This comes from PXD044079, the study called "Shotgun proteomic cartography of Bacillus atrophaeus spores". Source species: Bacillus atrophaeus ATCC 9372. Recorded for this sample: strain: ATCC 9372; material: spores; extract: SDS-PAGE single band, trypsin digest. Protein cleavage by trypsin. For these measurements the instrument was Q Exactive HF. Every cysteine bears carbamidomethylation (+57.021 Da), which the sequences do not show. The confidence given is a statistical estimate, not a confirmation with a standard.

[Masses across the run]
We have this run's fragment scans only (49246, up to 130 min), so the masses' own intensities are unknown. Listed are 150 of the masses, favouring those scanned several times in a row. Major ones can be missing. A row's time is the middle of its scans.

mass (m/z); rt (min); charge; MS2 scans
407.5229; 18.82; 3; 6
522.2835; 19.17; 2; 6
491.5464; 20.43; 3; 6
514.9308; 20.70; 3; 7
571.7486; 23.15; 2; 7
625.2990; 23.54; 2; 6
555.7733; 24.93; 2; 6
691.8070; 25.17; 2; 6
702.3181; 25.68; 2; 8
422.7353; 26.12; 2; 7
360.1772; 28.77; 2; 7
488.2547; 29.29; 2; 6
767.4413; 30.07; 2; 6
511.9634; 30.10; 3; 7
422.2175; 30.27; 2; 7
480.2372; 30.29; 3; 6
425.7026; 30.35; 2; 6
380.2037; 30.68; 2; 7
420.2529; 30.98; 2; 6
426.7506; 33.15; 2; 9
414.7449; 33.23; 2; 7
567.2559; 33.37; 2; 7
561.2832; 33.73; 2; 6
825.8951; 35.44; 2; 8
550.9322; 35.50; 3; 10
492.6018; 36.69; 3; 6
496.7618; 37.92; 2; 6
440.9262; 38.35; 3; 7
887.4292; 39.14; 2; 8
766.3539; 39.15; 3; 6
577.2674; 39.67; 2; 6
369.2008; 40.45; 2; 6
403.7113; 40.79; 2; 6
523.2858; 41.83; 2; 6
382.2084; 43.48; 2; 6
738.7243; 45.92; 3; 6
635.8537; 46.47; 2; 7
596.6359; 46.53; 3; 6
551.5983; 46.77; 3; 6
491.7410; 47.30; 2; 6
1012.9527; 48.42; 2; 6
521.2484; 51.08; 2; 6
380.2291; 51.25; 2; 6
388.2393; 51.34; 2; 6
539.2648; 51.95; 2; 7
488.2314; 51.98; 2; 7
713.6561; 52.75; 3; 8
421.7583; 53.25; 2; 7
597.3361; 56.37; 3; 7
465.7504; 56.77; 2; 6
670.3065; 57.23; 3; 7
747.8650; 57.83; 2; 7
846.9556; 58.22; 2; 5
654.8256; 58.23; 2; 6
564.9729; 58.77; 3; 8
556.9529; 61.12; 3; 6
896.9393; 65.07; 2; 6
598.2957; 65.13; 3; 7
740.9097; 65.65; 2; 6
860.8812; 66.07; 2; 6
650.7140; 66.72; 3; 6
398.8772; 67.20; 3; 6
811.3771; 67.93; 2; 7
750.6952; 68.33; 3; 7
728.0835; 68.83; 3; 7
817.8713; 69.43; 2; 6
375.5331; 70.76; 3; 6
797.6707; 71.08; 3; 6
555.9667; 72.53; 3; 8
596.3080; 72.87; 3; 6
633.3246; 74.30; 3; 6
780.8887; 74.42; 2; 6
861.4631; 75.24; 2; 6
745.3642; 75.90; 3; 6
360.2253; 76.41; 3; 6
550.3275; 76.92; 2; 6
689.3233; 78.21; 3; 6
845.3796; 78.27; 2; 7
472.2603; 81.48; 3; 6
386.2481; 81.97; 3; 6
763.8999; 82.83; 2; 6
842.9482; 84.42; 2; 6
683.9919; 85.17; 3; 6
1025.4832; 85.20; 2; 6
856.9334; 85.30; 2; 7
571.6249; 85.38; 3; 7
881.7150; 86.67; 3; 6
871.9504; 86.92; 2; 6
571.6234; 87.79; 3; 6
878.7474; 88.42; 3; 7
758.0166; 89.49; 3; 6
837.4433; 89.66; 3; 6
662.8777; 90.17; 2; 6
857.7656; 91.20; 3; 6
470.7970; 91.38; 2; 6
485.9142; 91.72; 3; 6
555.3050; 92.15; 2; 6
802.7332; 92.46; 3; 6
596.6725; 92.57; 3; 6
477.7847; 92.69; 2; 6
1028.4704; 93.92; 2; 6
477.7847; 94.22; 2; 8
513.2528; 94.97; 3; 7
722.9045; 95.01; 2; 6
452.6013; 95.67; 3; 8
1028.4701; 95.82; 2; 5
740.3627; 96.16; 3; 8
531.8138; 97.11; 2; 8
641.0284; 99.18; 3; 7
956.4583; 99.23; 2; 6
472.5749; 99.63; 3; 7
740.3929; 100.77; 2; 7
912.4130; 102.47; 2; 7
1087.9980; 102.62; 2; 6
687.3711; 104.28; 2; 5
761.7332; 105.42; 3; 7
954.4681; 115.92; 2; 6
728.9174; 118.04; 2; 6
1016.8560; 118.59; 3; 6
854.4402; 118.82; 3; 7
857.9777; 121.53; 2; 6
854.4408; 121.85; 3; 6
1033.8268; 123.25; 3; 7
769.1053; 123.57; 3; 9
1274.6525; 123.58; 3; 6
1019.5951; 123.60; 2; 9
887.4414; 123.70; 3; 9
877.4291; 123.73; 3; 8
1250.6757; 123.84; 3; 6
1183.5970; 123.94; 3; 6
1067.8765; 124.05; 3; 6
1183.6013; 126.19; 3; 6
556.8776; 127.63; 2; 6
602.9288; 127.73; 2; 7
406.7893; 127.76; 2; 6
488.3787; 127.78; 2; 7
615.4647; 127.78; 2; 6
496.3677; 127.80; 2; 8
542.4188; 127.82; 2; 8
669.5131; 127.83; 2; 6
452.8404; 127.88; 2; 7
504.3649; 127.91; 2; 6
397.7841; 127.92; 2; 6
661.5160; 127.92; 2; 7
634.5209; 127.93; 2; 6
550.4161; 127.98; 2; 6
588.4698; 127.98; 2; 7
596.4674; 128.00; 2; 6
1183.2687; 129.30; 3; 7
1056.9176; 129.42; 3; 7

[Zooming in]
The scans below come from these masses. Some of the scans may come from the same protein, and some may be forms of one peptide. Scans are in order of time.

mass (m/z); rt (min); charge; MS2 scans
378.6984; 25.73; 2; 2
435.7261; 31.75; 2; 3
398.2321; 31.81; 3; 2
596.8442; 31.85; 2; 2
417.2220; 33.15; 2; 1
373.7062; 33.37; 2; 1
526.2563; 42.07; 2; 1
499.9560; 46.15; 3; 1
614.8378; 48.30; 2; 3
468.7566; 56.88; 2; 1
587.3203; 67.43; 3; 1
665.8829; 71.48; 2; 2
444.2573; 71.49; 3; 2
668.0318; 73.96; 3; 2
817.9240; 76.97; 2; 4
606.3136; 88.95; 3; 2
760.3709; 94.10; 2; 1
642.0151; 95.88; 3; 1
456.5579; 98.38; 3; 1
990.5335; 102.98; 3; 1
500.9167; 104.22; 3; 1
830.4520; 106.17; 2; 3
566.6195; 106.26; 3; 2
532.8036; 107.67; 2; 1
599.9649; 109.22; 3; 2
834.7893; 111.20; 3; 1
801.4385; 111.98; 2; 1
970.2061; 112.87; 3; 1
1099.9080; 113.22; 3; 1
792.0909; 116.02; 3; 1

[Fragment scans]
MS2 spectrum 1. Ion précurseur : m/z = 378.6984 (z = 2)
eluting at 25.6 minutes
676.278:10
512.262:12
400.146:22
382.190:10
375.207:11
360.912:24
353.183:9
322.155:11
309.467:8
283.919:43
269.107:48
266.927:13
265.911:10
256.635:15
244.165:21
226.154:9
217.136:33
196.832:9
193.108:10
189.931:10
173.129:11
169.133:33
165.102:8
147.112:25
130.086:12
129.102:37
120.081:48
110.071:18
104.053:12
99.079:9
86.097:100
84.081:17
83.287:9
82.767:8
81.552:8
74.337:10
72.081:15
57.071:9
Interpreted peaks: nothing assigned
Peptide call: none found

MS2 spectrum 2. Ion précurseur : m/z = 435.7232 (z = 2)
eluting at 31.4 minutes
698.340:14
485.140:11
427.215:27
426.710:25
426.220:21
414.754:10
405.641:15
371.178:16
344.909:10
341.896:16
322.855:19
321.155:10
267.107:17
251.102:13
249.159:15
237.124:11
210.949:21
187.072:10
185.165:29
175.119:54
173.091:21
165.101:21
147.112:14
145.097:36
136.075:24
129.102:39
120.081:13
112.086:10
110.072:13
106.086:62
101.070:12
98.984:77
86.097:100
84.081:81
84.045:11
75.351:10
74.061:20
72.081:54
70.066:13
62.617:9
Interpreted peaks: nothing assigned
Peptide call: unassigned

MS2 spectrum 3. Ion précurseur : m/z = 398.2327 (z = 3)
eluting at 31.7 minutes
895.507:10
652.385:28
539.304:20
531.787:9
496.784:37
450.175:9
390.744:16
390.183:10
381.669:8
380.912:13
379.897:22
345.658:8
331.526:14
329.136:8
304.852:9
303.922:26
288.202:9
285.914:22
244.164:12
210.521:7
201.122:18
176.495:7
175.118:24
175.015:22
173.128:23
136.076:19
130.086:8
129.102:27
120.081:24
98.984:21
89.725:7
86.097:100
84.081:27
Interpreted peaks:
| m/z | ion |
|---|---|
| 175.118 | y1 |
| 288.202 | y2 |
| 539.304 | y4 |
| 652.385 | y5 |
| 390.744 | y6 2+ |
| 895.507 | y7 |
| 496.784 | y8 2+ |
| 331.526 | y8 3+ |
| 201.122 | b2 |
| 531.787 | y9-NH3 2+ |
| 173.128 | a2 |
| 84.081 | K-NH3 immonium |
| 86.097 | L/I immonium |
Peptide call: ISPDKLNHIR
Match confidence: 99%
Other possibilities: -
Protein: Putative pyruvate, phosphate dikinase regulatory protein (BATR1942_10925, A0ABM5LYZ4)

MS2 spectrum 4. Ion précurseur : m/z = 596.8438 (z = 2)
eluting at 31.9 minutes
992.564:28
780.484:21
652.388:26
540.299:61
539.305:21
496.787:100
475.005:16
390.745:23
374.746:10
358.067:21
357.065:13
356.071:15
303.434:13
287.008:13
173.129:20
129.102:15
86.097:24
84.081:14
The same neutral mass as scan 3, in a different charge state and at about the same time. Shared peaks include scan 3's y4, y5, y6 2+ and y8 2+.
Interpreted peaks:
| m/z | ion |
|---|---|
| 539.305 | y4 |
| 652.388 | y5 |
| 780.484 | y6 |
| 390.745 | y6 2+ |
| 992.564 | y8 |
| 496.787 | y8 2+ |
| 540.299 | y9 2+ |
| 173.129 | a2 |
| 84.081 | K-NH3 immonium |
| 86.097 | L/I immonium |
Peptide call: ISPDKLNHIR
Match confidence: 99%
Other possibilities: -
Protein: Putative pyruvate, phosphate dikinase regulatory protein (BATR1942_10925, A0ABM5LYZ4)

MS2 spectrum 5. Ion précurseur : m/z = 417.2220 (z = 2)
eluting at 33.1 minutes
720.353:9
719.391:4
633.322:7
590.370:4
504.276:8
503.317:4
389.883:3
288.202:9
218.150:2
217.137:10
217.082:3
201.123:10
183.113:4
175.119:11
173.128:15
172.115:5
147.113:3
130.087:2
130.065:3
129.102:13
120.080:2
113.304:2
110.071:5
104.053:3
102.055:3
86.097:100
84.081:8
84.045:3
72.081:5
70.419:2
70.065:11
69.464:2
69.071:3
Interpreted peaks:
| m/z | ion |
|---|---|
| 175.119 | y1 |
| 288.202 | y2 |
| 504.276 | y4 |
| 633.322 | y5 |
| 720.353 | y6 |
| 201.123 | b2 |
| 183.113 | b2-H2O |
| 173.128 | a2 |
| 217.082 | int SE |
| 84.045 | E-H2O immonium |
| 86.097 | L/I immonium |
| 102.055 | E immonium |
Peptide call: LSESEIR
Match confidence: 99%
Other possibilities: -
Protein: Bifunctional ligase/repressor BirA (birA, A0ABN3Z9T0)

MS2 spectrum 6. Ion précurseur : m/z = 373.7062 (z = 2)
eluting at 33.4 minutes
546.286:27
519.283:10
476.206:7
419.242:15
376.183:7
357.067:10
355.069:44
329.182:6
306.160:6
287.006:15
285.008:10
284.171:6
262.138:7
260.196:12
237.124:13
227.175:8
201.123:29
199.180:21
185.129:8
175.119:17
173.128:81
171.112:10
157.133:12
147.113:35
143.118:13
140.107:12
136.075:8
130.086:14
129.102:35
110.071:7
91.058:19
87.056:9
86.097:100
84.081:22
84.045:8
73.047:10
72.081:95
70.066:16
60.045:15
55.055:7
Interpreted peaks:
| m/z | ion |
|---|---|
| 147.113 | y1 |
| 262.138 | y2 |
| 376.183 | y3 |
| 546.286 | y5 |
| 201.123 | b2 |
| 129.102 | y1-H2O |
| 130.086 | y1-NH3 |
| 60.045 | a1 |
| 173.128 | a2 |
| 84.081 | K-NH3 immonium |
| 86.097 | L/I immonium |
| 87.056 | N immonium |
Peptide call: SLGLNDK
Match confidence: 95%
Other possibilities: -
Protein: Putative pyruvate, phosphate dikinase regulatory protein (BATR1942_10925, A0ABM5LYZ4)

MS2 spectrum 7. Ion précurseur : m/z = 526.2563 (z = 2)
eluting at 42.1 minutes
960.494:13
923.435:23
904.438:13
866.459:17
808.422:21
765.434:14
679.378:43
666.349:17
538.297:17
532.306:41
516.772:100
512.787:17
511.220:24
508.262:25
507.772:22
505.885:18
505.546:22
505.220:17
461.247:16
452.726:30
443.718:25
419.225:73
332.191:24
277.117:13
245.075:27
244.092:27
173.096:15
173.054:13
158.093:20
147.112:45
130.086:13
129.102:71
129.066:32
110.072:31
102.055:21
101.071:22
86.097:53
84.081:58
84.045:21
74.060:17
Interpreted peaks:
| m/z | ion |
|---|---|
| 147.112 | y1 |
| 332.191 | y3 |
| 419.225 | y4 |
| 532.306 | y5 |
| 679.378 | y6 |
| 808.422 | y7 |
| 923.435 | y8 |
| 129.066 | b2 |
| 244.092 | b3 |
| 129.102 | y1-H2O |
| 130.086 | y1-NH3 |
| 101.071 | a2 |
| 84.045 | E-H2O immonium |
| 84.081 | K-NH3 immonium |
| 86.097 | L/I immonium |
| 102.055 | E immonium |
Peptide call: AGDEFISGQK
Match confidence: 99%
Other possibilities: -
Protein: Bifunctional ligase/repressor BirA (birA, A0ABN3Z9T0)

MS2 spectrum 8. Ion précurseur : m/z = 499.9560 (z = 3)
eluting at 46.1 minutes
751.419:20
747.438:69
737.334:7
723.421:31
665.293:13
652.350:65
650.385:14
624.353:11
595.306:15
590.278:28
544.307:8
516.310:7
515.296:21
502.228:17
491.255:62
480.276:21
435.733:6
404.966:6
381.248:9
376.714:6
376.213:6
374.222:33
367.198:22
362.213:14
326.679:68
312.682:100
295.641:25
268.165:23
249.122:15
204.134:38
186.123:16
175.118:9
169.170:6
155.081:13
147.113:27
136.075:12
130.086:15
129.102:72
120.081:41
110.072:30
Interpreted peaks:
| m/z | ion |
|---|---|
| 147.113 | y1 |
| 204.134 | y2 |
| 367.198 | y3 |
| 480.276 | y4 |
| 650.385 | y6 |
| 747.438 | y7 |
| 374.222 | y7 2+ |
| 186.123 | b3 2+ |
| 515.296 | b5 |
| 652.350 | b6 |
| 326.679 | b6 2+ |
| 751.419 | b7 |
| 376.213 | b7 2+ |
| 129.102 | y1-H2O |
| 130.086 | y1-NH3 |
| 624.353 | a6 |
| 723.421 | a7 |
| 155.081 | int PG |
| 268.165 | int PGI |
| 381.248 | int PGII |
| 544.307 | int PGIIY |
| 110.072 | H immonium |
| 136.075 | Y immonium |
Peptide call: IRTSGHVPGIIYGK
Match confidence: 99%
Other possibilities: -
Protein: Large ribosomal subunit protein bL25 (rplY, A0ABM5M3G2)

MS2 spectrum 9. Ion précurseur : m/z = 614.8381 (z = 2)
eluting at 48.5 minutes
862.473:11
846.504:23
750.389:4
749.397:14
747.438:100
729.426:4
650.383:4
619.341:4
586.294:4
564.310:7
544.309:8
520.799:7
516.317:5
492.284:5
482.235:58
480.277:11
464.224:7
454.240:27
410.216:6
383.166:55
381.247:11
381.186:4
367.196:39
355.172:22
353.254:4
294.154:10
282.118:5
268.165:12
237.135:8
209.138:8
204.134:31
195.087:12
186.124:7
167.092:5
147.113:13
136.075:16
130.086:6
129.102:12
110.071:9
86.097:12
Compared with scan 8, this peptide measures about 269.18 Da lighter. The peaks in common include scan 8's y1, y2, y3, y4, y6 and y7. Moved by the same mass: scan 8's b6 to 383.166 (b4 here), b7 to 482.235 (b5 here).
Interpreted peaks:
| m/z | ion |
|---|---|
| 147.113 | y1 |
| 204.134 | y2 |
| 367.196 | y3 |
| 480.277 | y4 |
| 650.383 | y6 |
| 747.438 | y7 |
| 846.504 | y8 |
| 492.284 | y9 2+ |
| 520.799 | y10 2+ |
| 564.310 | y11 2+ |
| 383.166 | b4 |
| 482.235 | b5 |
| 749.397 | b8 |
| 862.473 | b9 |
| 129.102 | y1-H2O |
| 130.086 | y1-NH3 |
| 186.124 | y2-H2O |
| 464.224 | b5-H2O |
| 355.172 | a4 |
| 454.240 | a5 |
| 167.092 | int GH-CO |
| 195.087 | int GH |
| 209.138 | int HV-CO |
| 237.135 | int HV |
| 268.165 | int PGI |
| 282.118 | int SGH |
| 294.154 | int GHV |
| 381.186 | int SGHV |
| 381.247 | int PGII |
| 544.309 | int PGIIY |
| 86.097 | L/I immonium |
| 110.071 | H immonium |
| 136.075 | Y immonium |
Peptide call: TSGHVPGIIYGK
Match confidence: 99%
Other possibilities: -
Protein: Large ribosomal subunit protein bL25 (rplY, A0ABM5M3G2)

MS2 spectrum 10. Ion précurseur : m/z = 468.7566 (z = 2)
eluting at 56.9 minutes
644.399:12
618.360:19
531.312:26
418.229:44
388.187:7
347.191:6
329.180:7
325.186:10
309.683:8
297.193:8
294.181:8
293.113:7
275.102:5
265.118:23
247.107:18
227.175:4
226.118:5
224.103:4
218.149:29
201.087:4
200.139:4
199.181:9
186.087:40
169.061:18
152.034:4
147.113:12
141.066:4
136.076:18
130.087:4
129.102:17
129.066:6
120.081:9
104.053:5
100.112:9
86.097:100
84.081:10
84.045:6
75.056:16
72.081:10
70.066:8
Interpreted peaks:
| m/z | ion |
|---|---|
| 147.113 | y1 |
| 218.149 | y2 |
| 347.191 | y3 |
| 418.229 | y4 |
| 531.312 | y5 |
| 644.399 | y6 |
| 293.113 | b2 |
| 129.102 | y1-H2O |
| 130.087 | y1-NH3 |
| 200.139 | y2-H2O |
| 329.180 | y3-H2O |
| 275.102 | b2-H2O |
| 388.187 | b3-H2O |
| 265.118 | a2 |
| 199.181 | int LI-CO |
| 201.087 | int AE |
| 227.175 | int LI |
| 84.045 | E-H2O immonium |
| 84.081 | K-NH3 immonium |
| 86.097 | L/I immonium |
| 136.076 | Y immonium |
Peptide call: EYLIAEAK
Match confidence: 99%
Other possibilities: -
Protein: Putative pyruvate, phosphate dikinase regulatory protein (BATR1942_10925, A0ABM5LYZ4)

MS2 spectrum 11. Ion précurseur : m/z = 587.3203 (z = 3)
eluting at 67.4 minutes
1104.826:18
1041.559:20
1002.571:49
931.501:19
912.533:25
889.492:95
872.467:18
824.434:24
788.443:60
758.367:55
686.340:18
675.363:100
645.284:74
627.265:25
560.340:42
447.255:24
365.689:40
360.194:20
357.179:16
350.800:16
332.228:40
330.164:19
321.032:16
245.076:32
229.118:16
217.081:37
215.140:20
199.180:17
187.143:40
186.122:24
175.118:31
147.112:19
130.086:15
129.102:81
Interpreted peaks:
| m/z | ion |
|---|---|
| 147.112 | y1 |
| 332.228 | y3 |
| 447.255 | y4 |
| 560.340 | y5 |
| 675.363 | y6 |
| 788.443 | y7 |
| 889.492 | y8 |
| 1002.571 | y9 |
| 245.076 | b2 |
| 645.284 | b6 |
| 758.367 | b7 |
| 129.102 | y1-H2O |
| 130.086 | y1-NH3 |
| 872.467 | y8-NH3 |
| 627.265 | b6-H2O |
| 217.081 | a2 |
| 186.122 | int GK |
| 187.143 | int TI-CO |
| 215.140 | int TI |
| 229.118 | int ID |
| 330.164 | int TID |
Peptide call: DEGKNTIITIDIDGKK
Match confidence: 99%
Other possibilities: -
Protein: Large ribosomal subunit protein bL25 (rplY, A0ABM5M3G2)

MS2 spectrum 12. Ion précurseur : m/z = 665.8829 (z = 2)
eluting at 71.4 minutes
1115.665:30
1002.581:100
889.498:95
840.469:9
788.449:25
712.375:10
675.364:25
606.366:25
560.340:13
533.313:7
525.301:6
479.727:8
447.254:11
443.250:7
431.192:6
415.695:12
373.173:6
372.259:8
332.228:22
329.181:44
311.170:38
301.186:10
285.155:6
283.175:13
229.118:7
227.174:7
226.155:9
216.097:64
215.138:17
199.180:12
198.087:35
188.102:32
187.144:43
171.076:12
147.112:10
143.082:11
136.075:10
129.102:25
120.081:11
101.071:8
Compared with scan 11, this peptide measures about 429.19 Da lighter. The peaks in common include scan 11's y1, y3, y4, y5, y6, y7, y8 and y9. Moved by the same mass: that scan's b6 to 216.097 (b2 here), b7 to 329.181 (b3 here).
Interpreted peaks:
| m/z | ion |
|---|---|
| 147.112 | y1 |
| 332.228 | y3 |
| 447.254 | y4 |
| 560.340 | y5 |
| 675.364 | y6 |
| 788.449 | y7 |
| 889.498 | y8 |
| 1002.581 | y9 |
| 1115.665 | y10 |
| 216.097 | b2 |
| 329.181 | b3 |
| 129.102 | y1-H2O |
| 198.087 | b2-H2O |
| 311.170 | b3-H2O |
| 525.301 | b5-H2O |
| 188.102 | a2 |
| 301.186 | a3 |
| 187.144 | int TI-CO |
| 199.180 | int II-CO |
| 215.138 | int TI |
| 227.174 | int II |
| 229.118 | int ID |
| 443.250 | int ITID |
Peptide call: NTIITIDIDGKK
Match confidence: 99%
Other possibilities: -
Protein: Large ribosomal subunit protein bL25 (rplY, A0ABM5M3G2)

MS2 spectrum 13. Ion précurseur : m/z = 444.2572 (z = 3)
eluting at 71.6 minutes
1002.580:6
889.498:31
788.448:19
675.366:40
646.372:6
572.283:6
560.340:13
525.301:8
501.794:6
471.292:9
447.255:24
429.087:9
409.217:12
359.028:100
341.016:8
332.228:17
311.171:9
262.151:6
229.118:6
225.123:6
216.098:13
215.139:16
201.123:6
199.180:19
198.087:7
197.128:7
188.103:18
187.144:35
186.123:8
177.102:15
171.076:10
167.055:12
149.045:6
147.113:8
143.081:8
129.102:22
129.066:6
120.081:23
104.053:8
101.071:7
Same neutral mass as scan 12, at another charge and at about the same time. Recurring here: scan 12's y1, y3, y4, y5, y6, y7, y8 and y9.
Interpreted peaks:
| m/z | ion |
|---|---|
| 147.113 | y1 |
| 332.228 | y3 |
| 447.255 | y4 |
| 560.340 | y5 |
| 675.366 | y6 |
| 788.448 | y7 |
| 889.498 | y8 |
| 1002.580 | y9 |
| 501.794 | y9 2+ |
| 216.098 | b2 |
| 129.102 | y1-H2O |
| 198.087 | b2-H2O |
| 311.171 | b3-H2O |
| 525.301 | b5-H2O |
| 188.103 | a2 |
Peptide call: NTIITIDIDGKK
Match confidence: 99%
Other possibilities: -
Protein: Large ribosomal subunit protein bL25 (rplY, A0ABM5M3G2)

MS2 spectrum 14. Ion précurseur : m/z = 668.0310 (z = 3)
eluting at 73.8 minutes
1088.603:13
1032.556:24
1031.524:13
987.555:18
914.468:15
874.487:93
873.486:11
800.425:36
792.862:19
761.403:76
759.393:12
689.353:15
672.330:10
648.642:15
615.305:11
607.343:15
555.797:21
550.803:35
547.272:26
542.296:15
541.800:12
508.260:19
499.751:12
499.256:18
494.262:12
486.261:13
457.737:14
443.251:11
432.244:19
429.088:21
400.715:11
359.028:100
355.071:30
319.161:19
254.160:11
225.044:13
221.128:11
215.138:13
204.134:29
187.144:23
Interpreted peaks:
| m/z | ion |
|---|---|
| 204.134 | y2 |
| 319.161 | y3 |
| 432.244 | y4 |
| 547.272 | y5 |
| 761.403 | y7 |
| 874.487 | y8 |
| 215.138 | b2 |
| 486.261 | b4 |
| 615.305 | b5 |
| 672.330 | b6 |
| 800.425 | b7 |
| 400.715 | b7 2+ |
| 914.468 | b8 |
| 457.737 | b8 2+ |
| 508.260 | b9 2+ |
| 499.256 | b9-H2O 2+ |
| 499.751 | b9-NH3 2+ |
| 555.797 | b10-H2O 2+ |
| 187.144 | a2 |
| 443.251 | int ITID |
Peptide call: TLRDEGKNTIITIDIDGK
Match confidence: 99%
Other possibilities: -
Protein: Large ribosomal subunit protein bL25 (rplY, A0ABM5M3G2)

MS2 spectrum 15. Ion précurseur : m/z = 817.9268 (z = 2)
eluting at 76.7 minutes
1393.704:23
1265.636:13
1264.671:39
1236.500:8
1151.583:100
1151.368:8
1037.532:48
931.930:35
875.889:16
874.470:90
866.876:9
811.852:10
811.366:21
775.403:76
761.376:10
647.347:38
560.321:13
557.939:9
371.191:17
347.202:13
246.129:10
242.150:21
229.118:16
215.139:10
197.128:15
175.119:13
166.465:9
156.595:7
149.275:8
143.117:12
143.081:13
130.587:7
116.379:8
Interpreted peaks:
| m/z | ion |
|---|---|
| 175.119 | y1 |
| 347.202 | y3 |
| 560.321 | y5 |
| 647.347 | y6 |
| 775.403 | y7 |
| 874.470 | y8 |
| 1037.532 | y9 |
| 1151.583 | y10 |
| 1264.671 | y11 |
| 1393.704 | y12 |
| 143.081 | b2 |
| 242.150 | b3 |
| 371.191 | b4 |
| 761.376 | b7 |
| 229.118 | int VE |
Peptide call: AAVELNYVQSNVTAR
Match confidence: 99%
Other possibilities: -
Protein: LysR family transcriptional regulator (BATR1942_12635, A0ABM5LZW3)

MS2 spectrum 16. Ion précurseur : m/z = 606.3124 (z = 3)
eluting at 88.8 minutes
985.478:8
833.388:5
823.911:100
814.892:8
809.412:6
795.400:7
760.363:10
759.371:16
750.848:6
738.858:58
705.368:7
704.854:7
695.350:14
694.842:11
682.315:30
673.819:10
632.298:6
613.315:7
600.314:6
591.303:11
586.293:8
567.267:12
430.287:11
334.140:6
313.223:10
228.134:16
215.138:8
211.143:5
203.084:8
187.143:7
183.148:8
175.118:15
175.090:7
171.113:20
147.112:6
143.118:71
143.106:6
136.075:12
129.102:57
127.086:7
Interpreted peaks:
| m/z | ion |
|---|---|
| 175.118 | y1 |
| 430.287 | y3 |
| 567.267 | y9 2+ |
| 682.315 | y11 2+ |
| 738.858 | y12 2+ |
| 795.400 | y13 2+ |
| 823.911 | y14 2+ |
| 171.113 | b2 |
| 228.134 | b3 |
| 143.118 | a2 |
| 600.314 | p-H2O 3+ |
| 187.143 | int LT-CO |
| 215.138 | int LT |
Peptide call: AVGILTEMQAEEDRVR
Match confidence: 90%
Other possibilities: -
Protein: Bifunctional ligase/repressor BirA (birA, A0ABN3Z9T0)

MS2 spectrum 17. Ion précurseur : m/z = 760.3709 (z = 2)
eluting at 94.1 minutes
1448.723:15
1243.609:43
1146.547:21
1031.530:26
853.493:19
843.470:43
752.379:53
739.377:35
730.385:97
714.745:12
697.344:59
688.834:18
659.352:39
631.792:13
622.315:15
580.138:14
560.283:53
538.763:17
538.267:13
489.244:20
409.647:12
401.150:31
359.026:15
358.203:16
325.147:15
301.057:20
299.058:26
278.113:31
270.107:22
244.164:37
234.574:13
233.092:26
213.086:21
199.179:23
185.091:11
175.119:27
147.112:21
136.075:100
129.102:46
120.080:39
Interpreted peaks: nothing assigned
Peptide call: no confident match

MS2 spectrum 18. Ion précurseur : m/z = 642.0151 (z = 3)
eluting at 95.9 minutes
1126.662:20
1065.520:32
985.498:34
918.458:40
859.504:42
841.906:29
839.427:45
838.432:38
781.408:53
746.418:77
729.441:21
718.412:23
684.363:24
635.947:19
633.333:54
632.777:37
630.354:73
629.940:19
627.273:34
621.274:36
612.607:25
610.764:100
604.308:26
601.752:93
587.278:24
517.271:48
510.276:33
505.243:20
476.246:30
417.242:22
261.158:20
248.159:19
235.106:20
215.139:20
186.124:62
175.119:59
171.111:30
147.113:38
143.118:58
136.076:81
Interpreted peaks:
| m/z | ion |
|---|---|
| 147.113 | y1 |
| 248.159 | y2 |
| 476.246 | y4 |
| 604.308 | y5 |
| 918.458 | y8 |
| 1065.520 | y9 |
| 633.333 | b6 |
| 746.418 | b7 |
| 859.504 | b8 |
| 587.278 | y5-NH3 |
Peptide call: SGNKFVILFSNIQNNTK
Match confidence: 99%
Other possibilities: -
Protein: Penicillin-binding endopeptidase X (BATR1942_06275, A0ABM5LWJ6)
Another precursor seems to contribute: NVGSFSESEFGPTFTSTK [z=3] - b5 505.243, y7 781.408, y8 838.432, y9 985.498

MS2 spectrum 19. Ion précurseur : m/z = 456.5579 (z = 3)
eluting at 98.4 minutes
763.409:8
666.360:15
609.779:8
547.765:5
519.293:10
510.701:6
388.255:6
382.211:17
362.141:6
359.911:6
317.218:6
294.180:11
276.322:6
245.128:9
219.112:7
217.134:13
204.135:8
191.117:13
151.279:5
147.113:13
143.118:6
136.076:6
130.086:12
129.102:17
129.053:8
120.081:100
Interpreted peaks: nothing assigned
Peptide call: no peptide assigned

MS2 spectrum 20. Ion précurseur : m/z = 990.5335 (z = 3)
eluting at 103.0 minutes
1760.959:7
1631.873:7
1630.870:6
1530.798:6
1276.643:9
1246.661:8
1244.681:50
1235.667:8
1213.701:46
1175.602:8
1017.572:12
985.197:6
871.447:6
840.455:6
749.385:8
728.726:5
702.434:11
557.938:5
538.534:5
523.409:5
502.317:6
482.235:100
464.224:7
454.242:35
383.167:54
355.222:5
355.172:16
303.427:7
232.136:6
Against scan 9, the neutral mass is about 1740.92 Da heavier. Recurring here: scan 9's b4, b5 and b8.
Interpreted peaks:
| m/z | ion |
|---|---|
| 502.317 | y4 |
| 702.434 | y6 |
| 1017.572 | y9 |
| 1213.701 | y11 |
| 1630.870 | y15 |
| 1244.681 | y23 2+ |
| 383.167 | b4 |
| 482.235 | b5 |
| 749.385 | b8 |
| 871.447 | y16-H2O 2+ |
| 1235.667 | y23-H2O 2+ |
| 464.224 | b5-H2O |
| 355.172 | a4 |
| 1631.873 | y15 iso1 |
Peptide call: TSGHVPGIIYGKETTNTPVSLDSIELIK
Match confidence: 90%
Other possibilities: -
Protein: Large ribosomal subunit protein bL25 (rplY, A0ABM5M3G2)

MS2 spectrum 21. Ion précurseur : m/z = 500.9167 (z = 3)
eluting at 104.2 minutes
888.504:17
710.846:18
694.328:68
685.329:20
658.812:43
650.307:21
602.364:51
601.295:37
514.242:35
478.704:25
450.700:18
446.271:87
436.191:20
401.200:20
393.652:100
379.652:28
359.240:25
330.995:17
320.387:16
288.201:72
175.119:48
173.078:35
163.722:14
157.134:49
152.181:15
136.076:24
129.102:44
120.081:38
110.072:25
Interpreted peaks: nothing assigned
Peptide call: no reliable match

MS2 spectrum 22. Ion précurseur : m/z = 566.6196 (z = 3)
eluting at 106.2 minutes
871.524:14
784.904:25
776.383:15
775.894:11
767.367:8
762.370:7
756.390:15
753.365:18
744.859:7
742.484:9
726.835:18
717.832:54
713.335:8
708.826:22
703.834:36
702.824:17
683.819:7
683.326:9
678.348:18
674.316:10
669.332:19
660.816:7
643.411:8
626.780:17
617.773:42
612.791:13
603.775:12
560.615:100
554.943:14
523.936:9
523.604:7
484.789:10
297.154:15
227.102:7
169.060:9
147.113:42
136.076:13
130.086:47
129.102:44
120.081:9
Interpreted peaks:
| m/z | ion |
|---|---|
| 147.113 | y1 |
| 678.348 | y11 2+ |
| 756.390 | y13 2+ |
| 784.904 | y14 2+ |
| 523.604 | y14 3+ |
| 129.102 | y1-H2O |
| 130.086 | y1-NH3 |
| 612.791 | y10-H2O 2+ |
| 669.332 | y11-H2O 2+ |
| 775.894 | y14-H2O 2+ |
| 776.383 | y14-NH3 2+ |
| 169.060 | b2-H2O |
| 560.615 | p-H2O 3+ |
| 136.076 | Y immonium |
| 523.936 | y14 3+ iso1 |
Peptide call: EGGVLQQPLYELSVK and a calcium ion in place of two protons (+37.947 Da), position not fixed by the fragments
Match confidence: 40%
Other possibilities: -
Protein: Large ribosomal subunit protein bL25 (rplY, A0ABM5M3G2), if the peptide is right

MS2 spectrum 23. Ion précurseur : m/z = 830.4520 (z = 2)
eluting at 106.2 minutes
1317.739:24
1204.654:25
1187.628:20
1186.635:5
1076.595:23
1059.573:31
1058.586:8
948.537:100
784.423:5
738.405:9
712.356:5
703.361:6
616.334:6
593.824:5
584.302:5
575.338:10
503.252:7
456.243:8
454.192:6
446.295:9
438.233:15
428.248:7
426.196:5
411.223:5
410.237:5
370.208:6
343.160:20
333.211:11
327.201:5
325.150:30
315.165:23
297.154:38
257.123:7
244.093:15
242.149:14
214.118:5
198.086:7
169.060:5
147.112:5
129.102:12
Interpreted peaks:
| m/z | ion |
|---|---|
| 147.112 | y1 |
| 333.211 | y3 |
| 446.295 | y4 |
| 575.338 | y5 |
| 738.405 | y6 |
| 948.537 | y8 |
| 1076.595 | y9 |
| 1204.654 | y10 |
| 1317.739 | y11 |
| 244.093 | b3 |
| 343.160 | b4 |
| 456.243 | b5 |
| 584.302 | b6 |
| 712.356 | b7 |
| 129.102 | y1-H2O |
| 1058.586 | y9-H2O |
| 1059.573 | y9-NH3 |
| 1186.635 | y10-H2O |
| 1187.628 | y10-NH3 |
| 593.824 | y10-H2O 2+ |
| 169.060 | b2-H2O |
| 325.150 | b4-H2O |
| 438.233 | b5-H2O |
| 315.165 | a4 |
| 428.248 | a5 |
| 214.118 | int GGV |
| 242.149 | int LQ |
| 257.123 | int QQ |
| 327.201 | int GGVL |
| 370.208 | int LQQ |
| 616.334 | int PLYEL |
| 703.361 | int PLYELS |
Peptide call: EGGVLQQPLYELSVK
Match confidence: 99%
Other possibilities: -
Protein: Large ribosomal subunit protein bL25 (rplY, A0ABM5M3G2)

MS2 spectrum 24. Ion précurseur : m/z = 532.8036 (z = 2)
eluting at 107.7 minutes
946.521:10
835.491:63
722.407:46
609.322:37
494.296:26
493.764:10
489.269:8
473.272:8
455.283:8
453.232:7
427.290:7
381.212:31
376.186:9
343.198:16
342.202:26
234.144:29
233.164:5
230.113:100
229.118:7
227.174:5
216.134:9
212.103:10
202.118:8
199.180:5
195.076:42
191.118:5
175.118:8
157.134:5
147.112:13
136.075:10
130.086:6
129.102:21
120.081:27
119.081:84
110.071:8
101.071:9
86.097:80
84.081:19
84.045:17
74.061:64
Interpreted peaks:
| m/z | ion |
|---|---|
| 147.112 | y1 |
| 234.144 | y2 |
| 381.212 | y3 |
| 494.296 | y4 |
| 609.322 | y5 |
| 722.407 | y6 |
| 835.491 | y7 |
| 230.113 | b2 |
| 343.198 | b3 |
| 129.102 | y1-H2O |
| 130.086 | y1-NH3 |
| 216.134 | y2-H2O |
| 946.521 | y8-NH3 |
| 473.272 | y8-H2O 2+ |
| 212.103 | b2-H2O |
| 74.061 | a1 |
| 202.118 | a2 |
| 199.180 | int LI-CO |
| 227.174 | int LI |
| 229.118 | int ID |
| 342.202 | int LID |
| 376.186 | int DLF |
| 455.283 | int LIDL |
| 489.269 | int IDLF |
| 84.045 | Q-NH3 immonium |
| 84.081 | K-NH3 immonium |
| 86.097 | L/I immonium |
| 101.071 | Q immonium |
| 120.081 | F immonium |
Peptide call: TQLIDLFSK
Match confidence: 99%
Other possibilities: -
Protein: Bifunctional ligase/repressor BirA (birA, A0ABN3Z9T0)

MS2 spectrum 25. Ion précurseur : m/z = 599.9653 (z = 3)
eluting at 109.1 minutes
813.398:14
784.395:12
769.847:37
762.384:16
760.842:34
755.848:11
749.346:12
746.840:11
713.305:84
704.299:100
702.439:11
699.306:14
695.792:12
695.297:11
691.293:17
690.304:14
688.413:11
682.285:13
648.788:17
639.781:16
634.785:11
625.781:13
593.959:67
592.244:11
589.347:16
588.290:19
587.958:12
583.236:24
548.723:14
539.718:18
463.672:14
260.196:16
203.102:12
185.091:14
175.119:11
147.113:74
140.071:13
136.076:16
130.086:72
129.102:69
Interpreted peaks:
| m/z | ion |
|---|---|
| 147.113 | y1 |
| 260.196 | y2 |
| 702.439 | y6 |
| 784.395 | y14 2+ |
| 129.102 | y1-H2O |
| 130.086 | y1-NH3 |
| 203.102 | a2 |
| 593.959 | p-H2O 3+ |
Peptide call: ETTNTPVSLDSIELIK plus a calcium ion in place of two protons (+37.947 Da), site not determined
Match confidence: 40%
Other possibilities: -
Protein: Large ribosomal subunit protein bL25 (rplY, A0ABM5M3G2), if the peptide is right

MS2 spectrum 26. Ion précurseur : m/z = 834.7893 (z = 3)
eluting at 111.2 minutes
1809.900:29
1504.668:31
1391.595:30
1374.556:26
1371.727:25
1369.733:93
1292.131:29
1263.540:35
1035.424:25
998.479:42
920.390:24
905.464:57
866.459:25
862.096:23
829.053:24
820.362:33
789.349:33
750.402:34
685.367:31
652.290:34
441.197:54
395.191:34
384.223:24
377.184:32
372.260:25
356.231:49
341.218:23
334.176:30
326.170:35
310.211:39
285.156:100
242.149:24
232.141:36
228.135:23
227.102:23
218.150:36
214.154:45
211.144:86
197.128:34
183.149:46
Interpreted peaks:
| m/z | ion |
|---|---|
| 372.260 | y3 |
| 1369.733 | y12 |
| 685.367 | y12 2+ |
| 905.464 | y16 2+ |
| 285.156 | b3 |
| 384.223 | b4 |
| 356.231 | a4 |
| 310.211 | int VPI |
| 326.170 | int VPE |
| 441.197 | int PEVD |
Peptide call: VANVPIVPEVDPPEELFAVDPKK
Match confidence: 60%
Other possibilities: -
Protein: Putative pyruvate, phosphate dikinase regulatory protein (BATR1942_10925, A0ABM5LYZ4), if the peptide is right
Another precursor seems to contribute: QLTSVQGGLLIQDLDMHGFDDAK [z=3] - y2 218.150, b2 242.149, y6 652.290, y7 789.349, y8 920.390, y9 1035.424, y12 1391.595, y13 1504.668

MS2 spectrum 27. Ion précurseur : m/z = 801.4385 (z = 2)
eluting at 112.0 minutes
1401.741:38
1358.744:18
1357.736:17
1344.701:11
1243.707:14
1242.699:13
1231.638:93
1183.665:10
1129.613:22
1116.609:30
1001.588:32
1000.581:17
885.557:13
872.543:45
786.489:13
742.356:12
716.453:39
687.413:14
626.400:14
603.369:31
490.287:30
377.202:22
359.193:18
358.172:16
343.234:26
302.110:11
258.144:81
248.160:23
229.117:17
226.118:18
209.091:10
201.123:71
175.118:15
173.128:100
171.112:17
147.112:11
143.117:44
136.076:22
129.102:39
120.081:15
Interpreted peaks:
| m/z | ion |
|---|---|
| 147.112 | y1 |
| 248.160 | y2 |
| 377.202 | y3 |
| 490.287 | y4 |
| 603.369 | y5 |
| 716.453 | y6 |
| 872.543 | y8 |
| 1001.588 | y9 |
| 1116.609 | y10 |
| 1231.638 | y11 |
| 1401.741 | y13 |
| 201.123 | b2 |
| 258.144 | b3 |
| 129.102 | y1-H2O |
| 359.193 | y3-H2O |
| 173.128 | a2 |
| 143.117 | int LG-CO |
| 171.112 | int LG |
| 229.117 | int ID |
Peptide call: SLGIDDEGVLLLETK
Match confidence: 99%
Other possibilities: -
Protein: Bifunctional ligase/repressor BirA (birA, A0ABN3Z9T0)

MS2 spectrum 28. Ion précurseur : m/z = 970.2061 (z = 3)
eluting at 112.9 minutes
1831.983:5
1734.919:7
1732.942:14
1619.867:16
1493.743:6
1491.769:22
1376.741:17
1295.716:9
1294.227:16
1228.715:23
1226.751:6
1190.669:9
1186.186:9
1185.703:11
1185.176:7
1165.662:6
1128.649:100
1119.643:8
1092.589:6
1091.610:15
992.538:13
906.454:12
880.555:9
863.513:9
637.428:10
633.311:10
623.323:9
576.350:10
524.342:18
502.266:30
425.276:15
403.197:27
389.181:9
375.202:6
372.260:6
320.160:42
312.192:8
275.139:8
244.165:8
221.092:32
Interpreted peaks: nothing assigned
Peptide call: unknown

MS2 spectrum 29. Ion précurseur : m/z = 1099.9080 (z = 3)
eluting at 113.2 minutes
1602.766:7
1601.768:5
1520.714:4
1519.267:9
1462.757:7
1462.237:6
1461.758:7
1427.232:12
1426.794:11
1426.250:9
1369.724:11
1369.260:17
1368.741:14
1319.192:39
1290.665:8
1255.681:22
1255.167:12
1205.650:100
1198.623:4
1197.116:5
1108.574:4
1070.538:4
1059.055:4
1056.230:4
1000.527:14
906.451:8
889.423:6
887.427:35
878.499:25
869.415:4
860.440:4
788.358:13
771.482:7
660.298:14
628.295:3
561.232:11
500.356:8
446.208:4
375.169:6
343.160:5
Interpreted peaks: nothing assigned
Peptide call: no reliable match

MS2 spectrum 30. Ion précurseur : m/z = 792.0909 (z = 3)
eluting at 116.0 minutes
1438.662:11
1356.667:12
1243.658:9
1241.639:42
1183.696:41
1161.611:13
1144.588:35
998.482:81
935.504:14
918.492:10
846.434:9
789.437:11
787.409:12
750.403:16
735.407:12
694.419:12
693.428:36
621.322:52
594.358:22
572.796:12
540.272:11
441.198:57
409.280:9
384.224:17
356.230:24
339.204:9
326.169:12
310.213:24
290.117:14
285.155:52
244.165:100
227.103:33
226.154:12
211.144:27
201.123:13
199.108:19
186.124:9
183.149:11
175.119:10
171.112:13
Interpreted peaks:
| m/z | ion |
|---|---|
| 244.165 | y2 |
| 918.492 | y8 |
| 1144.588 | y10 |
| 572.796 | y10 2+ |
| 1241.639 | y11 |
| 621.322 | y11 2+ |
| 1356.667 | y12 |
| 171.112 | b2 |
| 285.155 | b3 |
| 384.224 | b4 |
| 594.358 | b6 |
| 693.428 | b7 |
| 226.154 | y2-H2O |
| 356.230 | a4 |
| 183.149 | int PI-CO |
| 199.108 | int PE-CO |
| 211.144 | int PI |
| 227.103 | int PE |
| 310.213 | int VPI |
| 326.169 | int VPE |
| 409.280 | int VPIV |
| 441.198 | int PEVD |
Peptide call: VANVPIVPEVDPPEELFAVDPK
Match confidence: 99%
Other possibilities: -
Protein: Putative pyruvate, phosphate dikinase regulatory protein (BATR1942_10925, A0ABM5LYZ4)

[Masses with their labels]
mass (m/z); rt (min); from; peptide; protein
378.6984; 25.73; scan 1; unlabelled; -
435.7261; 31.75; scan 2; unlabelled; -
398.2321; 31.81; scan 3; ISPDKLNHIR; Putative pyruvate, phosphate dikinase regulatory protein (A0ABM5LYZ4)
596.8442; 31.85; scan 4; ISPDKLNHIR; Putative pyruvate, phosphate dikinase regulatory protein (A0ABM5LYZ4)
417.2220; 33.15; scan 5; LSESEIR; birA
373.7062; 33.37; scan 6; SLGLNDK; Putative pyruvate, phosphate dikinase regulatory protein (A0ABM5LYZ4)
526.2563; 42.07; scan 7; AGDEFISGQK; birA
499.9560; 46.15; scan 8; IRTSGHVPGIIYGK; rplY
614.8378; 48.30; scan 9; TSGHVPGIIYGK; rplY
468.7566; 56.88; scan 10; EYLIAEAK; Putative pyruvate, phosphate dikinase regulatory protein (A0ABM5LYZ4)
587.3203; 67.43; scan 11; DEGKNTIITIDIDGKK; rplY
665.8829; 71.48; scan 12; NTIITIDIDGKK; rplY
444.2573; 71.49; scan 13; NTIITIDIDGKK; rplY
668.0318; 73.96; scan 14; TLRDEGKNTIITIDIDGK; rplY
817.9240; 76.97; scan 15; AAVELNYVQSNVTAR; LysR family transcriptional regulator (A0ABM5LZW3)
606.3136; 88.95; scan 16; AVGILTEMQAEEDRVR; birA
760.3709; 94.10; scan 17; unlabelled; -
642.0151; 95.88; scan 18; SGNKFVILFSNIQNNTK; Penicillin-binding endopeptidase X (A0ABM5LWJ6)
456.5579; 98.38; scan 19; unlabelled; -
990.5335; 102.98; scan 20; TSGHVPGIIYGKETTNTPVSLDSIELIK; rplY
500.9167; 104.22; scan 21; unlabelled; -
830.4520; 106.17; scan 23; EGGVLQQPLYELSVK; rplY
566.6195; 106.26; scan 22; EGGVLQQPLYELSVK plus a calcium ion in place of two protons (+37.947 Da), site not determined (only a guess); rplY, if the peptide is right
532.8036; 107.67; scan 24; TQLIDLFSK; birA
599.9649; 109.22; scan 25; ETTNTPVSLDSIELIK plus a calcium ion in place of two protons (+37.947 Da), site not determined (only a guess); rplY, if the peptide is right
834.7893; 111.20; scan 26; VANVPIVPEVDPPEELFAVDPKK (uncertain); Putative pyruvate, phosphate dikinase regulatory protein (A0ABM5LYZ4), if the peptide is right
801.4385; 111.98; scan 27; SLGIDDEGVLLLETK; birA
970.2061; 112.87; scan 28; unlabelled; -
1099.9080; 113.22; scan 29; unlabelled; -
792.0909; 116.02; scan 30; VANVPIVPEVDPPEELFAVDPK; Putative pyruvate, phosphate dikinase regulatory protein (A0ABM5LYZ4)

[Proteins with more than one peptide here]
- Scans 3, 4, 6, 10 and 30: 4 peptides of Putative pyruvate, phosphate dikinase regulatory protein (BATR1942_10925, A0ABM5LYZ4). These scans cover residues 74-81, 171-192, 199-208 and 214-220 of its 270 residues. Scan 26 may belong here too.
- Scans 5, 7, 16, 24 and 27: 5 peptides of Bifunctional ligase/repressor BirA (birA, A0ABN3Z9T0). These scans cover residues 7-25, 68-74, 190-205 and 297-311 of its 327 residues.
- Scans 8, 9, 11, 12, 13, 14, 20 and 23: 7 peptides of Large ribosomal subunit protein bL25 (rplY, A0ABM5M3G2). These scans cover residues 20-68 and 116-130 of its 205 residues. Scans 22 and 25 may belong here too.